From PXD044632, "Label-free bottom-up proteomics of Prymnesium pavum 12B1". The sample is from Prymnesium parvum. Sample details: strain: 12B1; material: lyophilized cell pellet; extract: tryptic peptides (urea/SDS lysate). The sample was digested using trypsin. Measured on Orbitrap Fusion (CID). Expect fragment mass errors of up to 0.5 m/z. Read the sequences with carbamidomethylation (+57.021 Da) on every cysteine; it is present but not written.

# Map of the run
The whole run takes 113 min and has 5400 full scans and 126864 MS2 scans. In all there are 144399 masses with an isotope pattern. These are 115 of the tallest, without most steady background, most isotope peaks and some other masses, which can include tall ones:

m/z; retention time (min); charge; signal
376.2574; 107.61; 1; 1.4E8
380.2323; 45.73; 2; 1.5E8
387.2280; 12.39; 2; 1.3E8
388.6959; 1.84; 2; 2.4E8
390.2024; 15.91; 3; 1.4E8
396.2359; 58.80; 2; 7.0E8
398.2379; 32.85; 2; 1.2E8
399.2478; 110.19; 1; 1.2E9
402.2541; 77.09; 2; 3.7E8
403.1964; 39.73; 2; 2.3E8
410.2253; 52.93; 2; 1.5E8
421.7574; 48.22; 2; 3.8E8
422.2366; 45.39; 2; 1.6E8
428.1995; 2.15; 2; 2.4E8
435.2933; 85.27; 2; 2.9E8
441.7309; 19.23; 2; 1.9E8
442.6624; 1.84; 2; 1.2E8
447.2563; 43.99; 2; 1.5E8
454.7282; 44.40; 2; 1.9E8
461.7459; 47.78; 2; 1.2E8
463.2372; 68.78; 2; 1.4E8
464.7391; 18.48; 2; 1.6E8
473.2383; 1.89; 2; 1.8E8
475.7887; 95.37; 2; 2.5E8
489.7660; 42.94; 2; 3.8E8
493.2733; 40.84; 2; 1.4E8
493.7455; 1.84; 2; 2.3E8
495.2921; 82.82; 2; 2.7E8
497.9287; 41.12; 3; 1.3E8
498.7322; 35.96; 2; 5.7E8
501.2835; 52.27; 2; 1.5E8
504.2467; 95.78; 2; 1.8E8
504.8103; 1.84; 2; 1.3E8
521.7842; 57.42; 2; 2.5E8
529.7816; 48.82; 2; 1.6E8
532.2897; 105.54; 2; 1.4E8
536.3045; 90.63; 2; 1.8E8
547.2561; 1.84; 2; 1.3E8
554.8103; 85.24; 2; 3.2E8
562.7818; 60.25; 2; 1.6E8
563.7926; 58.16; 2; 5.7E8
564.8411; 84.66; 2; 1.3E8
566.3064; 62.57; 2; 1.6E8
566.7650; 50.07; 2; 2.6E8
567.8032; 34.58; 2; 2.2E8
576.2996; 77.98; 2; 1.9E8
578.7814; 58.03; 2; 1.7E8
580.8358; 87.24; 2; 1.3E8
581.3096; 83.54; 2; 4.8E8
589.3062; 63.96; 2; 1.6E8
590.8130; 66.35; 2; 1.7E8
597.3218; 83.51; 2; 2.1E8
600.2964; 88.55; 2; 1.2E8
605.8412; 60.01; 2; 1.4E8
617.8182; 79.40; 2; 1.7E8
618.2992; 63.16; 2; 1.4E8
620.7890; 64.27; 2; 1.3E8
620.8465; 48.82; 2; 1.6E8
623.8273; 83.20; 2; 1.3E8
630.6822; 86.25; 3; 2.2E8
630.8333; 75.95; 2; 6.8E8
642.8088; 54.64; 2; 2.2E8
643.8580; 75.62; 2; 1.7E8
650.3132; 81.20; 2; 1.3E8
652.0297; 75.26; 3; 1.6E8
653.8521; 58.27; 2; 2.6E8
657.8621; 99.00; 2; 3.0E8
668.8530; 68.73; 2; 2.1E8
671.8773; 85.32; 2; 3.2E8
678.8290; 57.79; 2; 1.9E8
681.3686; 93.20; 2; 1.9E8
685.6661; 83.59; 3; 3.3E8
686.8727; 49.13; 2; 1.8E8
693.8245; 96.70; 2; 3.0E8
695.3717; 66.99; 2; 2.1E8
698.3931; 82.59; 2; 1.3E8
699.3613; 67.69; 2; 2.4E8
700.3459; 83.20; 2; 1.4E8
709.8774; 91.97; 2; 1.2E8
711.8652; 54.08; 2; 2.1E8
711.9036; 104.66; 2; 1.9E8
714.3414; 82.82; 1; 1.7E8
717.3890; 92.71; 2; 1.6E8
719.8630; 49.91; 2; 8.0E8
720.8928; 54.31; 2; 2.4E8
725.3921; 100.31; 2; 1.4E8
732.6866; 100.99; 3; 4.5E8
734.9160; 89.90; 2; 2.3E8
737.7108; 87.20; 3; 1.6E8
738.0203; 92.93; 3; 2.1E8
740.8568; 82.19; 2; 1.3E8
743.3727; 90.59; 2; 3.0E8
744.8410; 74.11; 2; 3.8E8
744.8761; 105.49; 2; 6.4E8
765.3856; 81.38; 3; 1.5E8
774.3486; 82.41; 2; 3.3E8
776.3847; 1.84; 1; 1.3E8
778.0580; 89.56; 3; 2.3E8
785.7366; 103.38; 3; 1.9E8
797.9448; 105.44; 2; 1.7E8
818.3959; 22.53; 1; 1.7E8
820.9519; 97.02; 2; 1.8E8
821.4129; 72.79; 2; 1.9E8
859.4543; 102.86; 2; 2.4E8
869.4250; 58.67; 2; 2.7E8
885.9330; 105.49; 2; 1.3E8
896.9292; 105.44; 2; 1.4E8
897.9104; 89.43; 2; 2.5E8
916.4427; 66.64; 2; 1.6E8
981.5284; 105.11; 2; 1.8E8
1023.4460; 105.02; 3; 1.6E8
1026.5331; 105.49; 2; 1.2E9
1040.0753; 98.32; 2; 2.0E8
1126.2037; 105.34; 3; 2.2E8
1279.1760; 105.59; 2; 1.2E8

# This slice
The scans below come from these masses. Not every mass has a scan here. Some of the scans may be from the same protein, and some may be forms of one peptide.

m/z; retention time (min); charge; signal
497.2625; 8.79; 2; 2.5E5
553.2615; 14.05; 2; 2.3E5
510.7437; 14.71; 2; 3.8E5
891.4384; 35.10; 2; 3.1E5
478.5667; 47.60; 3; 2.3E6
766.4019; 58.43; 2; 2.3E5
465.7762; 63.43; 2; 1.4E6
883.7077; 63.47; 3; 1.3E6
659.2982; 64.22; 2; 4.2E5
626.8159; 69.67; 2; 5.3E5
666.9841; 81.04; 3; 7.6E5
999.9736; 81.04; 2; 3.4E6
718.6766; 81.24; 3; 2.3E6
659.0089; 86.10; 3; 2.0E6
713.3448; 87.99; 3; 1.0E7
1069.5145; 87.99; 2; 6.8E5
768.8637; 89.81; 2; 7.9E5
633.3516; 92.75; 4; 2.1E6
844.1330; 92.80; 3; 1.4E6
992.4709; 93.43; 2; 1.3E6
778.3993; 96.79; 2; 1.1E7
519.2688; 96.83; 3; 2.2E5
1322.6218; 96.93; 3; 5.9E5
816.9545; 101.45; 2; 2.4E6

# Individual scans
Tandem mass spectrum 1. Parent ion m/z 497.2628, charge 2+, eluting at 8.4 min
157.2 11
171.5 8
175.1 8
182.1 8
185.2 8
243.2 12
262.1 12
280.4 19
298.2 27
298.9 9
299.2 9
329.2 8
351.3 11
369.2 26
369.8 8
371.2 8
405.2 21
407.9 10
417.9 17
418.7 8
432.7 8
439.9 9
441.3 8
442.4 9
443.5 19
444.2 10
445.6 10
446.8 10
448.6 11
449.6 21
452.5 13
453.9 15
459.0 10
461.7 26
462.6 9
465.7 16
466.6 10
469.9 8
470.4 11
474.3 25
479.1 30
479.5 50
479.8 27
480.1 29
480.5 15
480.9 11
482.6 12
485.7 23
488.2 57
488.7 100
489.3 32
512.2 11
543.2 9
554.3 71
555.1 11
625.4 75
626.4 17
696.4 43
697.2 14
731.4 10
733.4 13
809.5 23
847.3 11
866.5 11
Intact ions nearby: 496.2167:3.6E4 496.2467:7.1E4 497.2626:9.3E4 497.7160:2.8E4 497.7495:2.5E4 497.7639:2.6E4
Peptide matches: {"SPLAAGQGHR": "near certain"}
Protein: type I protein arginine methyltransferase (AB1Y20_012068, A0AB34IR04)
Interpreted peaks: [(175.1, "y1"), (554.3, "y5"), (625.4, "y6"), (696.4, "y7"), (809.5, "y8"), (405.2, "y8(2+)"), (453.9, "y9(2+)"), (185.2, "b2"), (298.2, "b3"), (157.2, "y1-H2O or a2"), (351.3, "b4-H2O or y3-H2O"), (369.2, "y3 or b4"), (488.7, "prec-H2O(2+)"), (626.4, "y6 M+1"), (697.2, "y7 M+1")]

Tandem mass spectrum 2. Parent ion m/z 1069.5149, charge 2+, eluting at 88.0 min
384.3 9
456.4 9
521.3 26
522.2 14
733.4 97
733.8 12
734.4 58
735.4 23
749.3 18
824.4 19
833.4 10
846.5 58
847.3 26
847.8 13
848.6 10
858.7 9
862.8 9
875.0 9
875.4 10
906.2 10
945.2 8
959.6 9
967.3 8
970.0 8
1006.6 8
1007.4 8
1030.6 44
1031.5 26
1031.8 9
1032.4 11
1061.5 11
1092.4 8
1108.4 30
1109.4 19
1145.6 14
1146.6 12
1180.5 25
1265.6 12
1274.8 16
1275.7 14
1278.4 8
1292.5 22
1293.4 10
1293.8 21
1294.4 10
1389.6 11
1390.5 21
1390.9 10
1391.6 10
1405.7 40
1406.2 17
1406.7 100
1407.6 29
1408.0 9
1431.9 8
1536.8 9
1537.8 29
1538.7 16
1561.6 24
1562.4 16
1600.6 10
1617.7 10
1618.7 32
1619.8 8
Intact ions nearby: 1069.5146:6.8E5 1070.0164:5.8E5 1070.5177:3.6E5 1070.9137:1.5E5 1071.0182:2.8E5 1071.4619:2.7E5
Peptide matches: {"SLESGKFDEDAILPDGSVMK": "near certain"}
Protein: Enoyl-[acyl-carrier-protein] reductase (NADH) (AB1Y20_005054, A0AB34J283)
Interpreted peaks: [(521.3, "y5"), (733.4, "y7"), (846.5, "y8"), (959.6, "y9"), (1030.6, "y10"), (1145.6, "y11"), (1389.6, "y13"), (1536.8, "y14"), (749.3, "b7"), (1108.4, "b10"), (1292.5, "b12"), (1405.7, "b13"), (1617.7, "b15"), (1031.5, "y10 M+1"), (1109.4, "b10 M+1"), (1146.6, "y11 M+1"), (1293.4, "b12 M+1")]

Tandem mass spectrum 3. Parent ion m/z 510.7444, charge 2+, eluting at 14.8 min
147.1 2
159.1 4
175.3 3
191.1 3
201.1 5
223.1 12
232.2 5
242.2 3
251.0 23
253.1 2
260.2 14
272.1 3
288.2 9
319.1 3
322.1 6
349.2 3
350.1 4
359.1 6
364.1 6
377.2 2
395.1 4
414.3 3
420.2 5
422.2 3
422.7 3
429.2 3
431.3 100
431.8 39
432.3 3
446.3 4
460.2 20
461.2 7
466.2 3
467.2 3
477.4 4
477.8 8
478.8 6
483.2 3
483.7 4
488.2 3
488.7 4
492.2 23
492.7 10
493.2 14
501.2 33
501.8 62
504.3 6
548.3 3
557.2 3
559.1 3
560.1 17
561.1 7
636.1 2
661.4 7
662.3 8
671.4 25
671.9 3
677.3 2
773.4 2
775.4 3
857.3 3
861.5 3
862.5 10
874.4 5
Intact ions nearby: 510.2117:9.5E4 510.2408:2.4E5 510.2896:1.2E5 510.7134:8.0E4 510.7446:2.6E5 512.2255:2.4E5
Peptide matches: {"YWNHATTK": "near certain"}
Protein: SET domain-containing protein (AB1Y20_000457, A0AB34K934)
Interpreted peaks: [(147.1, "y1"), (349.2, "y3"), (420.2, "y4"), (557.2, "y5"), (671.4, "y6"), (350.1, "b2"), (773.4, "b6"), (874.4, "b7"), (322.1, "a2"), (501.8, "prec-H2O(2+)"), (159.1, "imm W")]

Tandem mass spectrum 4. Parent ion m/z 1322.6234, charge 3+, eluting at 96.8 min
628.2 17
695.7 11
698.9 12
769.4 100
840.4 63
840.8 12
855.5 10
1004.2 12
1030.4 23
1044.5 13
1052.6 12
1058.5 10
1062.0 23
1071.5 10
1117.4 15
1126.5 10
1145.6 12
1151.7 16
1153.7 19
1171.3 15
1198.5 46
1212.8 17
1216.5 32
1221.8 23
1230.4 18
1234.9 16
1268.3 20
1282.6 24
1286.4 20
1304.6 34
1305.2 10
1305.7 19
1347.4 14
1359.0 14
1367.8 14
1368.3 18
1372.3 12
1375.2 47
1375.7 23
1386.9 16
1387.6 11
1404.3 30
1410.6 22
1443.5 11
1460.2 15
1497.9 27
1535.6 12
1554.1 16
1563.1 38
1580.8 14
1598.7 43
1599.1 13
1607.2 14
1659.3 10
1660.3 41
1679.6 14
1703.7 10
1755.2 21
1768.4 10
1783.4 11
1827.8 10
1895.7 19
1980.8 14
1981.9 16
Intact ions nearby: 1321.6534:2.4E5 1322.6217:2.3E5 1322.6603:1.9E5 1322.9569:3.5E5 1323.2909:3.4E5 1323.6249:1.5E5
Peptide matches: {"DADVTGSVDDAVAPPEAEVKDADVTGSVDDAIAPPEAEVK via the M+1 peak": "very likely"}
Protein: Uncharacterized protein (AB1Y20_001817, A0AB34KDJ6)
Interpreted peaks: [(769.4, "y7"), (840.4, "y8"), (1598.7, "y16"), (1375.2, "y27(2+)"), (1460.2, "y29(2+)"), (1660.3, "y33(2+)"), (1703.7, "y34(2+)"), (1216.5, "b13"), (1410.6, "b15"), (1563.1, "b32(2+)"), (1599.1, "b33(2+)"), (1580.8, "y16-H2O"), (1980.8, "y20-H2O"), (1198.5, "b13-H2O"), (628.2, "b7-H2O or y12(2+)"), (1981.9, "y20-H2O M+1")]

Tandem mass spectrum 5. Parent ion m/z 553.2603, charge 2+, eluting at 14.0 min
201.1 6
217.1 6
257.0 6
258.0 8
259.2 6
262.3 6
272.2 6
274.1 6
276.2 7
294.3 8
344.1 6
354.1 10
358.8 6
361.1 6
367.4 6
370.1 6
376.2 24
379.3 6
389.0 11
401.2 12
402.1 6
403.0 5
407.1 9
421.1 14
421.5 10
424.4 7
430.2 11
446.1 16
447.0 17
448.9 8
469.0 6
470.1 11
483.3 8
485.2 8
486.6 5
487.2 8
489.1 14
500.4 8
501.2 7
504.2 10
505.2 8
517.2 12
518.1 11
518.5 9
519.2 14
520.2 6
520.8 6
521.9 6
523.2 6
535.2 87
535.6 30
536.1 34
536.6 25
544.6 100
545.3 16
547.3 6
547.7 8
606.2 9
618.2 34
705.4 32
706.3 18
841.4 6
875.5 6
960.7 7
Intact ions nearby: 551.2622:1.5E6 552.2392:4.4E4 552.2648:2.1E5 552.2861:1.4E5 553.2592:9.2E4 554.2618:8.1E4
Peptide matches: {"EASLSGGGASNR": "near certain"}
Protein: PH domain-containing protein (AB1Y20_021500, A0AB34JIW0)
Interpreted peaks: [(376.2, "y3"), (447.0, "y4"), (504.2, "y5"), (618.2, "y7"), (705.4, "y8"), (201.1, "b2"), (401.2, "b4"), (545.3, "b6"), (430.2, "y4-NH3"), (487.2, "y5-NH3"), (470.1, "b5-H2O"), (517.2, "a6"), (544.6, "prec-H2O(2+)"), (706.3, "y8 M+1")]

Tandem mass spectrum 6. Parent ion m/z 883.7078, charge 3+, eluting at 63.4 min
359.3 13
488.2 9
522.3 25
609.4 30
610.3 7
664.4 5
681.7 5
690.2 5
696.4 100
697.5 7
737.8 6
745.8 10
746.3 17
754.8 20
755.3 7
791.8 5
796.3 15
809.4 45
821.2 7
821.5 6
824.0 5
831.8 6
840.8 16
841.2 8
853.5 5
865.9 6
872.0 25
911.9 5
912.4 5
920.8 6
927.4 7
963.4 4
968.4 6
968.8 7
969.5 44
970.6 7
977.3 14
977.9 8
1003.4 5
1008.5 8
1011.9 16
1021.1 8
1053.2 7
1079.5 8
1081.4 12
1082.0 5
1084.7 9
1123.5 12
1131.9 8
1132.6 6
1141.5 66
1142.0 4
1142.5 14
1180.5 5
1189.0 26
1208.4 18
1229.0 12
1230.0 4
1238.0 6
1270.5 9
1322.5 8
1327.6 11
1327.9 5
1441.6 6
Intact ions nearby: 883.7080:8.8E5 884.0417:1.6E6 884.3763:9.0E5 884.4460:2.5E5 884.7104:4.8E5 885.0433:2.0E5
Peptide matches: {"SGQNTGNHPDAENGEGDCLSSYALR": "near certain"}
Protein: SET domain-containing protein (AB1Y20_000457, A0AB34K934)
Interpreted peaks: [(359.3, "y3"), (522.3, "y4"), (609.4, "y5"), (696.4, "y6"), (809.4, "y7"), (969.5, "y8"), (1141.5, "y10"), (1270.5, "y11"), (1327.6, "y12"), (1441.6, "y13"), (821.5, "y15(2+)"), (927.4, "y17(2+)"), (1053.2, "y19(2+)"), (1081.4, "y20(2+)"), (1131.9, "y21(2+)"), (1189.0, "y22(2+)"), (488.2, "b5"), (796.3, "b8"), (1008.5, "b10"), (1079.5, "b11"), (1208.4, "b12"), (1322.5, "b13"), (690.2, "b14(2+)"), (754.8, "b15(2+)"), (840.8, "b17(2+)"), (920.8, "b18(2+)"), (977.3, "b19(2+)"), (1021.1, "b20(2+)"), (1238.0, "b24(2+)"), (745.8, "b15-H2O(2+)"), (831.8, "b17-H2O(2+)"), (911.9, "b18-H2O(2+)"), (968.4, "b19-H2O(2+)"), (1011.9, "b20-H2O(2+)"), (1229.0, "b24-H2O(2+)"), (610.3, "y5 M+1"), (697.5, "y6 M+1"), (970.6, "y8 M+1")]

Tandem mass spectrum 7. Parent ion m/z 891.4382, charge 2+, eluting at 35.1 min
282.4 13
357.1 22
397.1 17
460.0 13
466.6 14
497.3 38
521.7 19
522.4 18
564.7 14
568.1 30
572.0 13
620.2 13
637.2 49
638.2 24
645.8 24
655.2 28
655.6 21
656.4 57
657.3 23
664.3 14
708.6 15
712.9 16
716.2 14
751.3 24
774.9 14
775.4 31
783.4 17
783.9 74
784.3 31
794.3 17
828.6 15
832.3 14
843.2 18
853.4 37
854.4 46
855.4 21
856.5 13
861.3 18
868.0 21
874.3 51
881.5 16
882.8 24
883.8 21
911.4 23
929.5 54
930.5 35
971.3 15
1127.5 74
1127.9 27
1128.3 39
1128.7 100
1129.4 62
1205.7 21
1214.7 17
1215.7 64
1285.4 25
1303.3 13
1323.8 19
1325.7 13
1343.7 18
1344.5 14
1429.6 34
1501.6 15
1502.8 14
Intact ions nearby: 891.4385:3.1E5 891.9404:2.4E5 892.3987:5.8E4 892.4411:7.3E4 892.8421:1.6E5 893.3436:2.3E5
Peptide matches: {"APIASGASPTPNGNSSRPT": "near certain"}
Protein: Uncharacterized protein (AB1Y20_018017, A0AB34JQK3)
Interpreted peaks: [(460.0, "y4"), (832.3, "y8"), (929.5, "y9"), (1127.5, "y11"), (1214.7, "y12"), (1285.4, "y13"), (1429.6, "y15"), (497.3, "b6"), (568.1, "b7"), (655.2, "b8"), (853.4, "b10"), (783.4, "b17(2+)"), (911.4, "y9-H2O"), (1325.7, "y14-NH3"), (637.2, "b8-H2O"), (638.2, "b8-H2O M+1"), (930.5, "y9 M+1")]

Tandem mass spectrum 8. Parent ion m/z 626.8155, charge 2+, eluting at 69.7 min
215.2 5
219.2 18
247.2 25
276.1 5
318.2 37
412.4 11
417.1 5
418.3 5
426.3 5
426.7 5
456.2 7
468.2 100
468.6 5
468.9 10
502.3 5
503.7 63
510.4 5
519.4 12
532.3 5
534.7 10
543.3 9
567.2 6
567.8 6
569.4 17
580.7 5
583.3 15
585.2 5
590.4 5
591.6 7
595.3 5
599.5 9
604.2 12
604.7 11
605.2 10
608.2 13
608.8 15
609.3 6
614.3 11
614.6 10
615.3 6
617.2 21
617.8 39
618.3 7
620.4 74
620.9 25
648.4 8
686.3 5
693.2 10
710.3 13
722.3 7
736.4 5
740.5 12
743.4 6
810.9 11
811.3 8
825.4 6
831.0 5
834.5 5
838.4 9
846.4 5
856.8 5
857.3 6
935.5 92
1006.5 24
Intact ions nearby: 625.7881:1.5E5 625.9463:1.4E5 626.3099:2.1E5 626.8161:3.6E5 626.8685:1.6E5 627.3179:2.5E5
Peptide matches: {"VFAPGAAESFTR": "near certain"}
Protein: UBX domain-containing protein (AB1Y20_019811, A0AB34JW84)
Interpreted peaks: [(276.1, "y2"), (510.4, "y4"), (710.3, "y6"), (838.4, "y8"), (935.5, "y9"), (468.2, "y9(2+)"), (1006.5, "y10"), (503.7, "y10(2+)"), (247.2, "b2"), (318.2, "b3"), (543.3, "b6"), (614.3, "b7"), (743.4, "b8"), (219.2, "a2"), (617.8, "prec-H2O(2+)")]

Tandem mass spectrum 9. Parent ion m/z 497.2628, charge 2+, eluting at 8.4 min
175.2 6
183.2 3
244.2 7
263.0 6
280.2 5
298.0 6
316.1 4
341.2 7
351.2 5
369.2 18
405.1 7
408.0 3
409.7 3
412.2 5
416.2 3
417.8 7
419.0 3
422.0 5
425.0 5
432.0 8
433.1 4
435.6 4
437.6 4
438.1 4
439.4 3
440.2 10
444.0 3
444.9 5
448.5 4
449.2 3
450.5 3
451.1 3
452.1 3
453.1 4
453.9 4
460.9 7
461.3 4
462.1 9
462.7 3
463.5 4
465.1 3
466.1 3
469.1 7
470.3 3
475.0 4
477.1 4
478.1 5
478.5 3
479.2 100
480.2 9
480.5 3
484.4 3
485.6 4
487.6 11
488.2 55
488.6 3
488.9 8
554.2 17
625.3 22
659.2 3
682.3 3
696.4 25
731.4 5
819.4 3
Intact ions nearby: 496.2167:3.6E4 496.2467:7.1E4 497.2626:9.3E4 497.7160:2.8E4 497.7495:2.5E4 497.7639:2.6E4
The same precursor as scan 1 and at about the same time. The peaks in common include that scan's y1, y5 and y7.
Peptide matches: {"SPLAAGQGHR": "near certain"}
Protein: type I protein arginine methyltransferase (AB1Y20_012068, A0AB34IR04)
Interpreted peaks: [(175.2, "y1"), (554.2, "y5"), (696.4, "y7"), (440.2, "b5"), (682.3, "b8"), (819.4, "b9"), (280.2, "b3-H2O"), (341.2, "a4"), (369.2, "b4 or y3"), (479.2, "y4-H2O or b6-H2O"), (625.3, "y6 or b7"), (488.2, "prec-H2O(2+)")]

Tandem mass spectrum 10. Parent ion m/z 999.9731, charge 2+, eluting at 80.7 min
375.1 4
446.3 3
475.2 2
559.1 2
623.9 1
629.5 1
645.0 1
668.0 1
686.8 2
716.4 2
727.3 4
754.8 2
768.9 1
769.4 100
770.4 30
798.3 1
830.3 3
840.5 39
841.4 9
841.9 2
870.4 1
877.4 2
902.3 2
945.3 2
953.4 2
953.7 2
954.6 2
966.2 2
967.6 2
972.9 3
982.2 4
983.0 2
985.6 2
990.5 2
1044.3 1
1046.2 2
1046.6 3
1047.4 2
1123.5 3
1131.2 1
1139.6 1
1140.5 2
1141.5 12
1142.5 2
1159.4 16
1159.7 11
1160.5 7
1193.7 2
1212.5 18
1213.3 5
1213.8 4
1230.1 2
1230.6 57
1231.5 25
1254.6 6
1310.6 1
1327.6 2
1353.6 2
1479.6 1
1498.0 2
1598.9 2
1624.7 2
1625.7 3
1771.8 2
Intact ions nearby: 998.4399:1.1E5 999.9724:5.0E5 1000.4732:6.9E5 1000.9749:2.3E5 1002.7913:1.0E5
Peptide matches: {"DADVTGSVDDAIAPPEAEVK": "near certain"}
Protein: Uncharacterized protein (AB1Y20_001817, A0AB34KDJ6)
Interpreted peaks: [(375.1, "y3"), (446.3, "y4"), (769.4, "y7"), (840.5, "y8"), (953.4, "y9"), (1254.6, "y12"), (559.1, "b6"), (1046.6, "b11"), (1159.4, "b12"), (1230.6, "b13"), (1327.6, "b14"), (727.3, "b8-H2O"), (1141.5, "b12-H2O"), (1212.5, "b13-H2O"), (770.4, "y7 M+1"), (841.4, "y8 M+1"), (1142.5, "b12-H2O M+1"), (1231.5, "b13 M+1")]

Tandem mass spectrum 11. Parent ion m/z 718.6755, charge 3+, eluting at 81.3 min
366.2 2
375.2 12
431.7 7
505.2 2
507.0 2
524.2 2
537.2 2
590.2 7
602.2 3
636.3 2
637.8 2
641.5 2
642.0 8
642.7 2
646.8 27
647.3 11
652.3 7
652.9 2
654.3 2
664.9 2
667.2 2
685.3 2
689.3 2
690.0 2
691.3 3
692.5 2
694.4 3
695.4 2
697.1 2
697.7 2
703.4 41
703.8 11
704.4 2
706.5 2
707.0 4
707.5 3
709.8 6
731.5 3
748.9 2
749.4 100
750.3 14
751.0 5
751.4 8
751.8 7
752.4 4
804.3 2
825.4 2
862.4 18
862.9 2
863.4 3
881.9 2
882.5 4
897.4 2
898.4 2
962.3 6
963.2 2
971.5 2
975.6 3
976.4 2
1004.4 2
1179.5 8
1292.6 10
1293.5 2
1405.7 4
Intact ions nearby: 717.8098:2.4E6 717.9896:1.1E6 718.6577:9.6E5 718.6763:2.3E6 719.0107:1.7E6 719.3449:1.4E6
Relative to scan 2, this peptide measures about 15.99 Da heavier. Recurring here: scan 2's b12. Moved by the same mass: that scan's y5 to 537.2, y8 to 862.4, y9 to 975.6.
Peptide matches: {"SLESGKFDEDAILPDGSVM[Oxidation]K": "very likely"}
Protein: Enoyl-[acyl-carrier-protein] reductase (NADH) (AB1Y20_005054, A0AB34J283)
Interpreted peaks: [(537.2, "y5"), (652.3, "y6"), (862.4, "y8"), (431.7, "y8(2+)"), (975.6, "y9"), (602.2, "b6"), (1179.5, "b11"), (590.2, "b11(2+)"), (1292.6, "b12"), (646.8, "b12(2+)"), (751.8, "b14(2+)"), (703.4, "y13(2+) or b13(2+)"), (749.4, "y7 or b7"), (976.4, "y9 M+1"), (1293.5, "b12 M+1")]

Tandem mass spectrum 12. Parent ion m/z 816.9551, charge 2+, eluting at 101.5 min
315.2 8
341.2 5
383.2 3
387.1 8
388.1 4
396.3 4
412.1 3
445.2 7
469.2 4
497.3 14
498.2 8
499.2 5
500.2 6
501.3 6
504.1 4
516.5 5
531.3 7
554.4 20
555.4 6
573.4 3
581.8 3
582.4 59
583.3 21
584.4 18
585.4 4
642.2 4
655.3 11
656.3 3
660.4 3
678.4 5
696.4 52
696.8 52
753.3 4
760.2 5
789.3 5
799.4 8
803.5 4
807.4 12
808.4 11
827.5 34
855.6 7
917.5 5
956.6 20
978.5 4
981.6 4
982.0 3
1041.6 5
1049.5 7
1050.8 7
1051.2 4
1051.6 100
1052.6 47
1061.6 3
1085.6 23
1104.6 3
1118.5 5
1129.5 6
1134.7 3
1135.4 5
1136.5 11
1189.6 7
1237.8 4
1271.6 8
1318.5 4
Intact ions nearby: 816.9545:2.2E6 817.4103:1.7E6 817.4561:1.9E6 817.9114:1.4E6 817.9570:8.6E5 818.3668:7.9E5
Peptide matches: {"AGLPGWPVSLAPTAPAK": "near certain"}
Protein: Uncharacterized protein (AB1Y20_001817, A0AB34KDJ6)
Interpreted peaks: [(315.2, "y3"), (655.3, "y7"), (855.6, "y9"), (1051.6, "y11"), (1237.8, "y12"), (696.8, "y14(2+)"), (396.3, "b5"), (582.4, "b6"), (978.5, "b10"), (1049.5, "b11"), (554.4, "a6"), (583.3, "b6 M+1"), (656.3, "y7 M+1"), (1052.6, "y11 M+1")]

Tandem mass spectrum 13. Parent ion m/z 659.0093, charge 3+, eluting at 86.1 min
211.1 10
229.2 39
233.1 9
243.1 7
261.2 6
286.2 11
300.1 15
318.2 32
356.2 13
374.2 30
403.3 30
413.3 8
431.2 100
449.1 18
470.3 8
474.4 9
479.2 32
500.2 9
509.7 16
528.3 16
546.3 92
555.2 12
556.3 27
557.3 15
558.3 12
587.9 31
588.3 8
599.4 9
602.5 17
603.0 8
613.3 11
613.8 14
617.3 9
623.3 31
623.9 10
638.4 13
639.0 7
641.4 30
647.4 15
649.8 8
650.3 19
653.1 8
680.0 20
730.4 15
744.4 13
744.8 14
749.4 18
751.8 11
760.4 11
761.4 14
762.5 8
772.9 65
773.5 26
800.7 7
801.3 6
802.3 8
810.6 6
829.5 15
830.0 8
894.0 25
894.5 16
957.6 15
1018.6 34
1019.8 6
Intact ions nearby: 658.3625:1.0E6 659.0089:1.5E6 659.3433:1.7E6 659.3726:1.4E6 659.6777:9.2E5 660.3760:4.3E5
Peptide matches: {"TSELGELARPTAFGAGLER": "near certain"}
Protein: isopentenyl-diphosphate Delta-isomerase (AB1Y20_009410, A0AB34K4N7)
Interpreted peaks: [(474.4, "y4"), (602.5, "y6"), (749.4, "y7"), (1018.6, "y10"), (587.9, "y11(2+)"), (623.3, "y12(2+)"), (680.0, "y13(2+)"), (744.4, "y14(2+)"), (772.9, "y15(2+)"), (829.5, "y16(2+)"), (894.0, "y17(2+)"), (318.2, "b3"), (431.2, "b4"), (617.3, "b6"), (730.4, "b7"), (801.3, "b8"), (957.6, "b9"), (479.2, "b9(2+)"), (613.8, "b12(2+)"), (286.2, "y2-H2O"), (403.3, "a4"), (653.1, "prec-H2O(3+)"), (1019.8, "y10 M+1")]

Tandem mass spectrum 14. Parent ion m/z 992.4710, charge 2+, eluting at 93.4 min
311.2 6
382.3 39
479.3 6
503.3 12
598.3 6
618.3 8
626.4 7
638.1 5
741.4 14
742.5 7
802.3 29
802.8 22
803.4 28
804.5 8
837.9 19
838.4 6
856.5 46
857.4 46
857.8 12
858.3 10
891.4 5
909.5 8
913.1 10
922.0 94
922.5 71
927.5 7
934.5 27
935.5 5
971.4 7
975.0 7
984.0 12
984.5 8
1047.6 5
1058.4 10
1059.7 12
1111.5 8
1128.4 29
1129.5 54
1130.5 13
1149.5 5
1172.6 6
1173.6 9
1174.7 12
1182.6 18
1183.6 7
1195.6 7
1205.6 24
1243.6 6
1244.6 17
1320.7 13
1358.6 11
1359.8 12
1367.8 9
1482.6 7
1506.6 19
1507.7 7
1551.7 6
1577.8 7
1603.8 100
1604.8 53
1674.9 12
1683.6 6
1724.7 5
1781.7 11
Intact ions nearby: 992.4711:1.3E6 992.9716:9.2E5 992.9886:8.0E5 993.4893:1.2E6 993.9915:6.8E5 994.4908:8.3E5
Peptide matches: {"YPFAFDANSDPQGASIVGK": "very likely"}
Protein: isopentenyl-diphosphate Delta-isomerase (AB1Y20_009410, A0AB34K4N7)
Interpreted peaks: [(503.3, "y5"), (856.5, "y9"), (971.4, "y10"), (1058.4, "y11"), (1172.6, "y12"), (1243.6, "y13"), (1358.6, "y14"), (479.3, "b4"), (626.4, "b5"), (741.4, "b6"), (1128.4, "b10"), (838.4, "y9-H2O"), (909.5, "b8-NH3"), (1111.5, "b10-NH3"), (1551.7, "b15-NH3"), (598.3, "a5"), (984.5, "prec-NH3(2+)")]

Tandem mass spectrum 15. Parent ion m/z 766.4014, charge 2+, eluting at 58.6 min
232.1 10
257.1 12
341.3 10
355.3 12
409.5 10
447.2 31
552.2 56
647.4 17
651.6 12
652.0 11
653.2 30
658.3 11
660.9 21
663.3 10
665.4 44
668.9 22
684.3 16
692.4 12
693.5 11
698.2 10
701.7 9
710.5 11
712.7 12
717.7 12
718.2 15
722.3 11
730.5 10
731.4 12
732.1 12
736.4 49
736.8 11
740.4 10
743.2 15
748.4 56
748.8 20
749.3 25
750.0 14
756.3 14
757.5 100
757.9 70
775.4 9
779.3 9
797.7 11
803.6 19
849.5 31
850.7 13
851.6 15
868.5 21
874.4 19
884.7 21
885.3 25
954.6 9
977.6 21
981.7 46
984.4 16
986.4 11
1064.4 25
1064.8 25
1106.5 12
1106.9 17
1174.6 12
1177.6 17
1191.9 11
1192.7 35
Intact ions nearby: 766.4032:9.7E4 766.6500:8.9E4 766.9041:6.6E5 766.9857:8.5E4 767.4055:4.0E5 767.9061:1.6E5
Peptide matches: {"QLLATTEQVTSQGR": "near certain"}
Protein: Uncharacterized protein (AB1Y20_023059, A0AB34JCR8)
Interpreted peaks: [(232.1, "y2"), (447.2, "y4"), (647.4, "y6"), (775.4, "y7"), (1106.5, "y10"), (1177.6, "y11"), (355.3, "b3"), (984.4, "b9"), (740.4, "b7-NH3"), (868.5, "b8-NH3")]

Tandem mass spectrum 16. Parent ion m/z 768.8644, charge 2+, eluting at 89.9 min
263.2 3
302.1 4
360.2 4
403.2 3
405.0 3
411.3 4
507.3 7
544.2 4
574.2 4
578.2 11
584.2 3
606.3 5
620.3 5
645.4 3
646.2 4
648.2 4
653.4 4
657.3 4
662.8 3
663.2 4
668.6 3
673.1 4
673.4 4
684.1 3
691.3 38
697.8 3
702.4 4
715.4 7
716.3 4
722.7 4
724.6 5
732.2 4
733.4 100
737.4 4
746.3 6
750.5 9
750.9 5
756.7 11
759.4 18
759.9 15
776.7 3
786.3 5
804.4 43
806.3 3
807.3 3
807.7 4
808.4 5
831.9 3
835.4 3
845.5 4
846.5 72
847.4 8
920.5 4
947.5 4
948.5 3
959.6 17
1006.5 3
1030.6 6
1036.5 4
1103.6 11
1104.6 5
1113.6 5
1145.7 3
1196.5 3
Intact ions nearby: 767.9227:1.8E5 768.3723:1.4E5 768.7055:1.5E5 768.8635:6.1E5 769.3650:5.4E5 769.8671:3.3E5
Against scan 2, this peptide measures about 601.30 Da lighter. Recurring here: that scan's y7, y8, y9, y10 and y11. Shifted by that mass: that scan's b10 to 507.3 (b4 here), b12 to 691.3 (b6 here), b13 to 804.4 (b7 here).
Peptide matches: {"FDEDAILPDGSVMK": "very likely"}
Protein: Enoyl-[acyl-carrier-protein] reductase (NADH) (AB1Y20_005054, A0AB34J283)
Interpreted peaks: [(733.4, "y7"), (846.5, "y8"), (959.6, "y9"), (1030.6, "y10"), (1145.7, "y11"), (263.2, "b2"), (507.3, "b4"), (578.2, "b5"), (691.3, "b6"), (804.4, "b7"), (360.2, "y3-NH3"), (715.4, "y7-H2O"), (673.4, "b6-H2O"), (759.9, "prec-H2O(2+)"), (847.4, "y8 M+1")]

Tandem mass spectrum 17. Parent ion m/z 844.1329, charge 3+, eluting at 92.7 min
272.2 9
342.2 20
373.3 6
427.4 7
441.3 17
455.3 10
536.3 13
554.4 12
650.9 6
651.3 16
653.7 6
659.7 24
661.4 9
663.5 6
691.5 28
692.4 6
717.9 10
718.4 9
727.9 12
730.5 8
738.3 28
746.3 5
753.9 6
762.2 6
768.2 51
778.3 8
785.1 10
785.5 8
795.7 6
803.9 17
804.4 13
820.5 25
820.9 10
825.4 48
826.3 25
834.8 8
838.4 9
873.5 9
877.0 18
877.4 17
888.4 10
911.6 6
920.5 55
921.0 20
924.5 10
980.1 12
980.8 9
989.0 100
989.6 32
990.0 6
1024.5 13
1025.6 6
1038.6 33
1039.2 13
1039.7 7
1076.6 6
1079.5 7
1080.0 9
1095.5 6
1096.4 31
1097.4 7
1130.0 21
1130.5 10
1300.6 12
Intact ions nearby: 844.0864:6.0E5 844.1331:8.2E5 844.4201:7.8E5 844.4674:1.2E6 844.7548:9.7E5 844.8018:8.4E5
Peptide matches: {"IDILVHSLANGPEVTRPLLETSR": "very likely"}
Protein: Enoyl-[acyl-carrier-protein] reductase (NADH) (AB1Y20_005054, A0AB34J283)
Interpreted peaks: [(718.4, "y6"), (1300.6, "y11"), (651.3, "y11(2+)"), (727.9, "y13(2+)"), (785.1, "y14(2+)"), (820.5, "y15(2+)"), (877.0, "y16(2+)"), (920.5, "y17(2+)"), (989.0, "y18(2+)"), (1038.6, "y19(2+)"), (1095.5, "y20(2+)"), (768.2, "y21(3+)"), (342.2, "b3"), (455.3, "b4"), (554.4, "b5"), (691.5, "b6"), (778.3, "b7"), (1076.6, "b10"), (911.6, "y17-H2O(2+)"), (980.1, "y18-H2O(2+)"), (536.3, "b5-H2O"), (873.5, "b8-H2O"), (427.4, "a4"), (663.5, "a6"), (838.4, "prec-H2O(3+)"), (692.4, "b6 M+1")]

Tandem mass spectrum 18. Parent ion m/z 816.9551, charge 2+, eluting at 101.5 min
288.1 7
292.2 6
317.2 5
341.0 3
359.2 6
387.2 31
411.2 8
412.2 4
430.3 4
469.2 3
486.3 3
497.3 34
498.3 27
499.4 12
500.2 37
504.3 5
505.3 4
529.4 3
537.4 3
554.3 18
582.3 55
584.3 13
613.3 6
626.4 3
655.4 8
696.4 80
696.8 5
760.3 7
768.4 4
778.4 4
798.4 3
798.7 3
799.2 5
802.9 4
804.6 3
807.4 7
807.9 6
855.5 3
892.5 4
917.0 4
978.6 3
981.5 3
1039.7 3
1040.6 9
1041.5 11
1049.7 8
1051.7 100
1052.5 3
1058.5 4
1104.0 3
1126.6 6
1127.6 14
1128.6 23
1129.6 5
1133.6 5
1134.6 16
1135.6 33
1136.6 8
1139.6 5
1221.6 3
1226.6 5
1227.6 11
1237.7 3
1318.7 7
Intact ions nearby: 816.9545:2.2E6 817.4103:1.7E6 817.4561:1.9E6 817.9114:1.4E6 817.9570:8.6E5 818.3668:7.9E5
The same precursor as scan 12 and at about the same time. The peaks in common include scan 12's b6, b10, b11, y7, y9, y11, y12 and y14(2+).
Peptide matches: {"AGLPGWPVSLAPTAPAK": "near certain"}
Protein: Uncharacterized protein (AB1Y20_001817, A0AB34KDJ6)
Interpreted peaks: [(584.3, "y6"), (655.4, "y7"), (768.4, "y8"), (855.5, "y9"), (1051.7, "y11"), (1237.7, "y12"), (696.4, "y14(2+)"), (582.3, "b6"), (778.4, "b8"), (978.6, "b10"), (1049.7, "b11"), (1318.7, "b14"), (1128.6, "b12-H2O"), (554.3, "a6"), (807.9, "prec-H2O(2+)"), (1052.5, "y11 M+1"), (1129.6, "b12-H2O M+1")]

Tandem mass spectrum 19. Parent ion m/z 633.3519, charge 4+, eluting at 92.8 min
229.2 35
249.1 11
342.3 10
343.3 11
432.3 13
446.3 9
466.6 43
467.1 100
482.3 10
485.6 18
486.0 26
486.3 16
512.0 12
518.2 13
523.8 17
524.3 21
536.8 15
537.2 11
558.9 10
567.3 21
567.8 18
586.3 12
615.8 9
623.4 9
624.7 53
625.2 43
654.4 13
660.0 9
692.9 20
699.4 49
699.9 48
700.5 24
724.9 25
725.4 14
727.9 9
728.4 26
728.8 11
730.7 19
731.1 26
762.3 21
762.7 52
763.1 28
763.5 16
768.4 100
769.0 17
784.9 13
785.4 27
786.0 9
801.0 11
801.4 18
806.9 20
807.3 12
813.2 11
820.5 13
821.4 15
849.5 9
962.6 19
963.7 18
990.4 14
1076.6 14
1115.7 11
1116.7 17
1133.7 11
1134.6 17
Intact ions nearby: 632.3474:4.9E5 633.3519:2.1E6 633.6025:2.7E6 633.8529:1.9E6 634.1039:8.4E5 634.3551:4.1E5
Same neutral mass as scan 17, in a different charge state and at about the same time. Recurring here: scan 17's b3, b10, y14(2+), y15(2+) and y21(3+).
Peptide matches: {"IDILVHSLANGPEVTRPLLETSR": "near certain"}
Protein: Enoyl-[acyl-carrier-protein] reductase (NADH) (AB1Y20_005054, A0AB34J283)
Interpreted peaks: [(699.4, "y12(2+)"), (466.6, "y12(3+)"), (728.4, "y13(2+)"), (784.9, "y14(2+)"), (820.5, "y15(2+)"), (660.0, "y18(3+)"), (768.4, "y21(3+)"), (229.2, "b2"), (342.3, "b3"), (446.3, "b8(2+)"), (962.6, "b9"), (1076.6, "b10"), (1133.7, "b11"), (567.3, "b11(2+)"), (615.8, "b12(2+)")]

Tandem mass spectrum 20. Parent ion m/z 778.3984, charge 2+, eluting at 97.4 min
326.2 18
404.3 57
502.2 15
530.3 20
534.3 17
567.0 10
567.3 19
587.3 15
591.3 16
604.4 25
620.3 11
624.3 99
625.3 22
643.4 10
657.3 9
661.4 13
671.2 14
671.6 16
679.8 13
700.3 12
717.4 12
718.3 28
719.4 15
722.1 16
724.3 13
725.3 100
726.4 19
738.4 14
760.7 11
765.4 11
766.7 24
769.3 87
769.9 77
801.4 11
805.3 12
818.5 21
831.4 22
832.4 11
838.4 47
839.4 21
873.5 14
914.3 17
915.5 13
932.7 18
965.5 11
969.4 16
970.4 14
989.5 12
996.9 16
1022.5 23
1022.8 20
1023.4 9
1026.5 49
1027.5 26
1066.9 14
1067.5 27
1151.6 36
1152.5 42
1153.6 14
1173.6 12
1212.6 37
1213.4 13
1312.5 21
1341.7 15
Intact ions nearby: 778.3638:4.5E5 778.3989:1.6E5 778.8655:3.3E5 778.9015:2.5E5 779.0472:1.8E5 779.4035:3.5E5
Peptide matches: {"YAGLEGFTISEVAAK": "near certain"}
Protein: Enoyl-[acyl-carrier-protein] reductase (NADH) (AB1Y20_005054, A0AB34J283)
Interpreted peaks: [(604.4, "y6"), (717.4, "y7"), (818.5, "y8"), (965.5, "y9"), (1022.5, "y10"), (1151.6, "y11"), (661.4, "y13(2+)"), (534.3, "b5"), (591.3, "b6"), (738.4, "b7"), (587.3, "y6-NH3"), (801.4, "y8-NH3"), (769.3, "prec-H2O(2+)")]

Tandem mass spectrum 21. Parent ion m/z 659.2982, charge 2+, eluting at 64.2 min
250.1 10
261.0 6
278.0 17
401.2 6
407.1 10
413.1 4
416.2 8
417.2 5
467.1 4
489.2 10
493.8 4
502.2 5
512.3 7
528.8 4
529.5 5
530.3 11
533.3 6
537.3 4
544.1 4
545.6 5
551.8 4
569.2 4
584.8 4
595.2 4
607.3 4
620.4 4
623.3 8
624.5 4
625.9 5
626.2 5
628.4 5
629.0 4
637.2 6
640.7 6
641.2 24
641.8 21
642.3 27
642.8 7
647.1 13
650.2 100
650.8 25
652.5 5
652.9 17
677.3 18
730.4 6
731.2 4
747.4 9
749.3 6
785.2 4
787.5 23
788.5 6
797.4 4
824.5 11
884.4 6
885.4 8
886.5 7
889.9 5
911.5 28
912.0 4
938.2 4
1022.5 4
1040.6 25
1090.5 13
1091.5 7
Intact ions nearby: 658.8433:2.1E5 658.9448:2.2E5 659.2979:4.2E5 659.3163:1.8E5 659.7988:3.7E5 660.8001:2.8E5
Peptide matches: {"NYESFGSSLGEK": "near certain"}
Protein: Uncharacterized protein (AB1Y20_018017, A0AB34JQK3)
Interpreted peaks: [(533.3, "y5"), (620.4, "y6"), (677.3, "y7"), (824.5, "y8"), (911.5, "y9"), (1040.6, "y10"), (278.0, "b2"), (407.1, "b3"), (641.2, "b5"), (785.2, "b7"), (1022.5, "y10-H2O"), (261.0, "b2-NH3"), (623.3, "b5-H2O"), (250.1, "a2"), (650.2, "prec-H2O(2+)")]

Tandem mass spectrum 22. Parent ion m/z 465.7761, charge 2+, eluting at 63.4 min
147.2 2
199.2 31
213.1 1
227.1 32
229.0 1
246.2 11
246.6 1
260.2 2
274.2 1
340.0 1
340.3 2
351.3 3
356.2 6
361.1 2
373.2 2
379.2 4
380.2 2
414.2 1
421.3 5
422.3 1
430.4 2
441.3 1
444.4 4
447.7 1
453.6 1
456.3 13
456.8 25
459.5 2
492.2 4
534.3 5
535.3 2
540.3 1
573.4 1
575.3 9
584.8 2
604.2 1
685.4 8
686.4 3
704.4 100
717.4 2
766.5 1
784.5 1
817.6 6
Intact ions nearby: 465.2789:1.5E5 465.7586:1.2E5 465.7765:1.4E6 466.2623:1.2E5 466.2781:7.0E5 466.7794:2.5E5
Peptide matches: {"IIELTDVK": "near certain"}
Protein: isopentenyl-diphosphate Delta-isomerase (AB1Y20_009410, A0AB34K4N7)
Interpreted peaks: [(246.2, "y2"), (575.3, "y5"), (704.4, "y6"), (817.6, "y7"), (227.1, "b2"), (356.2, "b3"), (685.4, "b6"), (444.4, "y4-H2O"), (199.2, "a2"), (456.8, "prec-H2O(2+)")]

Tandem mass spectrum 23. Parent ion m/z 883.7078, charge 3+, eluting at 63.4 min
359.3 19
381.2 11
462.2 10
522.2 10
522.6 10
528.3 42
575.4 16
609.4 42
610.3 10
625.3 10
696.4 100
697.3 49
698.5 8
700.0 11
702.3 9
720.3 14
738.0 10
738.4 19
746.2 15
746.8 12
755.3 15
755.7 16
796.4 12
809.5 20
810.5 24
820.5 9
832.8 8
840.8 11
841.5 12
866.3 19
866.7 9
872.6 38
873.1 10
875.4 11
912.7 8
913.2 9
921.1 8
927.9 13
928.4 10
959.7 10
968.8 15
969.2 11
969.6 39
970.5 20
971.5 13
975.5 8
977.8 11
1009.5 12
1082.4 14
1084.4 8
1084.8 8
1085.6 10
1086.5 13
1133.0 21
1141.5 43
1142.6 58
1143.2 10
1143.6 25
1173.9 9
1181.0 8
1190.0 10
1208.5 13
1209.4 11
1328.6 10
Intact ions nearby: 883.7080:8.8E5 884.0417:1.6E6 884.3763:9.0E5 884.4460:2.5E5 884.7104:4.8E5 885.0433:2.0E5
Same precursor as scan 6 and at about the same time. The peaks in common include that scan's y3, y4, y5, y6, y7, y8, y10 and y17(2+).
Peptide matches: {"SGQNTGNHPDAENGEGDCLSSYALR": "very likely"}
Protein: SET domain-containing protein (AB1Y20_000457, A0AB34K934)
Interpreted peaks: [(359.3, "y3"), (522.2, "y4"), (609.4, "y5"), (696.4, "y6"), (809.5, "y7"), (969.6, "y8"), (1084.4, "y9"), (1141.5, "y10"), (927.9, "y17(2+)"), (796.4, "b8"), (1208.5, "b12"), (840.8, "b17(2+)"), (921.1, "b18(2+)"), (528.3, "b6-NH3"), (875.4, "b9-H2O"), (610.3, "y5 M+1"), (697.3, "y6 M+1"), (970.5, "y8 M+1"), (1209.4, "b12 M+1")]

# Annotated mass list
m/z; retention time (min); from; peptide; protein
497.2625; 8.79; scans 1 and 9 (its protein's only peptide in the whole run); SPLAAGQGHR; type I protein arginine methyltransferase (A0AB34IR04) (rests on one peptide)
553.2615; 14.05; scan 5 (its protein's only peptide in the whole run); EASLSGGGASNR; PH domain-containing protein (A0AB34JIW0) (rests on one peptide)
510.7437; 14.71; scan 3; YWNHATTK; SET domain-containing protein (A0AB34K934)
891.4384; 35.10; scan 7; APIASGASPTPNGNSSRPT; Uncharacterized protein (A0AB34JQK3)
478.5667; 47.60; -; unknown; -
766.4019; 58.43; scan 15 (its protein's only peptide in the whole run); QLLATTEQVTSQGR; Uncharacterized protein (A0AB34JCR8) (rests on one peptide)
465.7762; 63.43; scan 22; IIELTDVK; isopentenyl-diphosphate Delta-isomerase (A0AB34K4N7)
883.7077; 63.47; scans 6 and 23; SGQNTGNHPDAENGEGDCLSSYALR; SET domain-containing protein (A0AB34K934)
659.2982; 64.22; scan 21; NYESFGSSLGEK; Uncharacterized protein (A0AB34JQK3)
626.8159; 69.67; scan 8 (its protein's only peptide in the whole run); VFAPGAAESFTR; UBX domain-containing protein (A0AB34JW84) (rests on one peptide)
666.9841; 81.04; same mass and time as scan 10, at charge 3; DADVTGSVDDAIAPPEAEVK; Uncharacterized protein (A0AB34KDJ6)
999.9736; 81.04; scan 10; DADVTGSVDDAIAPPEAEVK; Uncharacterized protein (A0AB34KDJ6)
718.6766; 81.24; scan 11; SLESGKFDEDAILPDGSVM[Oxidation]K; Enoyl-[acyl-carrier-protein] reductase (NADH) (A0AB34J283)
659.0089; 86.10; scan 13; TSELGELARPTAFGAGLER; isopentenyl-diphosphate Delta-isomerase (A0AB34K4N7)
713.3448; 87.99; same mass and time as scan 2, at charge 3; SLESGKFDEDAILPDGSVMK; Enoyl-[acyl-carrier-protein] reductase (NADH) (A0AB34J283)
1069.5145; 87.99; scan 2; SLESGKFDEDAILPDGSVMK; Enoyl-[acyl-carrier-protein] reductase (NADH) (A0AB34J283)
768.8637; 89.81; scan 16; FDEDAILPDGSVMK; Enoyl-[acyl-carrier-protein] reductase (NADH) (A0AB34J283)
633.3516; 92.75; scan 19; IDILVHSLANGPEVTRPLLETSR; Enoyl-[acyl-carrier-protein] reductase (NADH) (A0AB34J283)
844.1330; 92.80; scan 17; IDILVHSLANGPEVTRPLLETSR; Enoyl-[acyl-carrier-protein] reductase (NADH) (A0AB34J283)
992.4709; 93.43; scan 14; YPFAFDANSDPQGASIVGK; isopentenyl-diphosphate Delta-isomerase (A0AB34K4N7)
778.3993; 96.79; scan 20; YAGLEGFTISEVAAK; Enoyl-[acyl-carrier-protein] reductase (NADH) (A0AB34J283)
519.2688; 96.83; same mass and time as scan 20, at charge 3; YAGLEGFTISEVAAK; Enoyl-[acyl-carrier-protein] reductase (NADH) (A0AB34J283)
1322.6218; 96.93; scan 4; DADVTGSVDDAVAPPEAEVKDADVTGSVDDAIAPPEAEVK via the M+1 peak; Uncharacterized protein (A0AB34KDJ6)
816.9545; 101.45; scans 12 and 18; AGLPGWPVSLAPTAPAK; Uncharacterized protein (A0AB34KDJ6)

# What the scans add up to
- Scans 2, 11, 16, 17, 19 and 20: 4 peptides of Enoyl-[acyl-carrier-protein] reductase (NADH) (AB1Y20_005054, A0AB34J283). These scans cover residues 92-111, 138-152 and 160-182 of its 347 residues.
- Scans 3, 6 and 23: 2 peptides of SET domain-containing protein (AB1Y20_000457, A0AB34K934). These scans cover residues 80-112 of its 153 residues.
- Scans 4, 10, 12 and 18: 3 peptides of Uncharacterized protein (AB1Y20_001817, A0AB34KDJ6). These scans cover residues 117-156 and 641-657 of its 672 residues.
- Scans 7 and 21: 2 peptides of Uncharacterized protein (AB1Y20_018017, A0AB34JQK3). These scans cover residues 28-39 and 572-590 of its 590 residues.
- Scans 13, 14 and 22: 3 peptides of isopentenyl-diphosphate Delta-isomerase (AB1Y20_009410, A0AB34K4N7). These scans cover residues 608-645 and 762-769 of its 801 residues.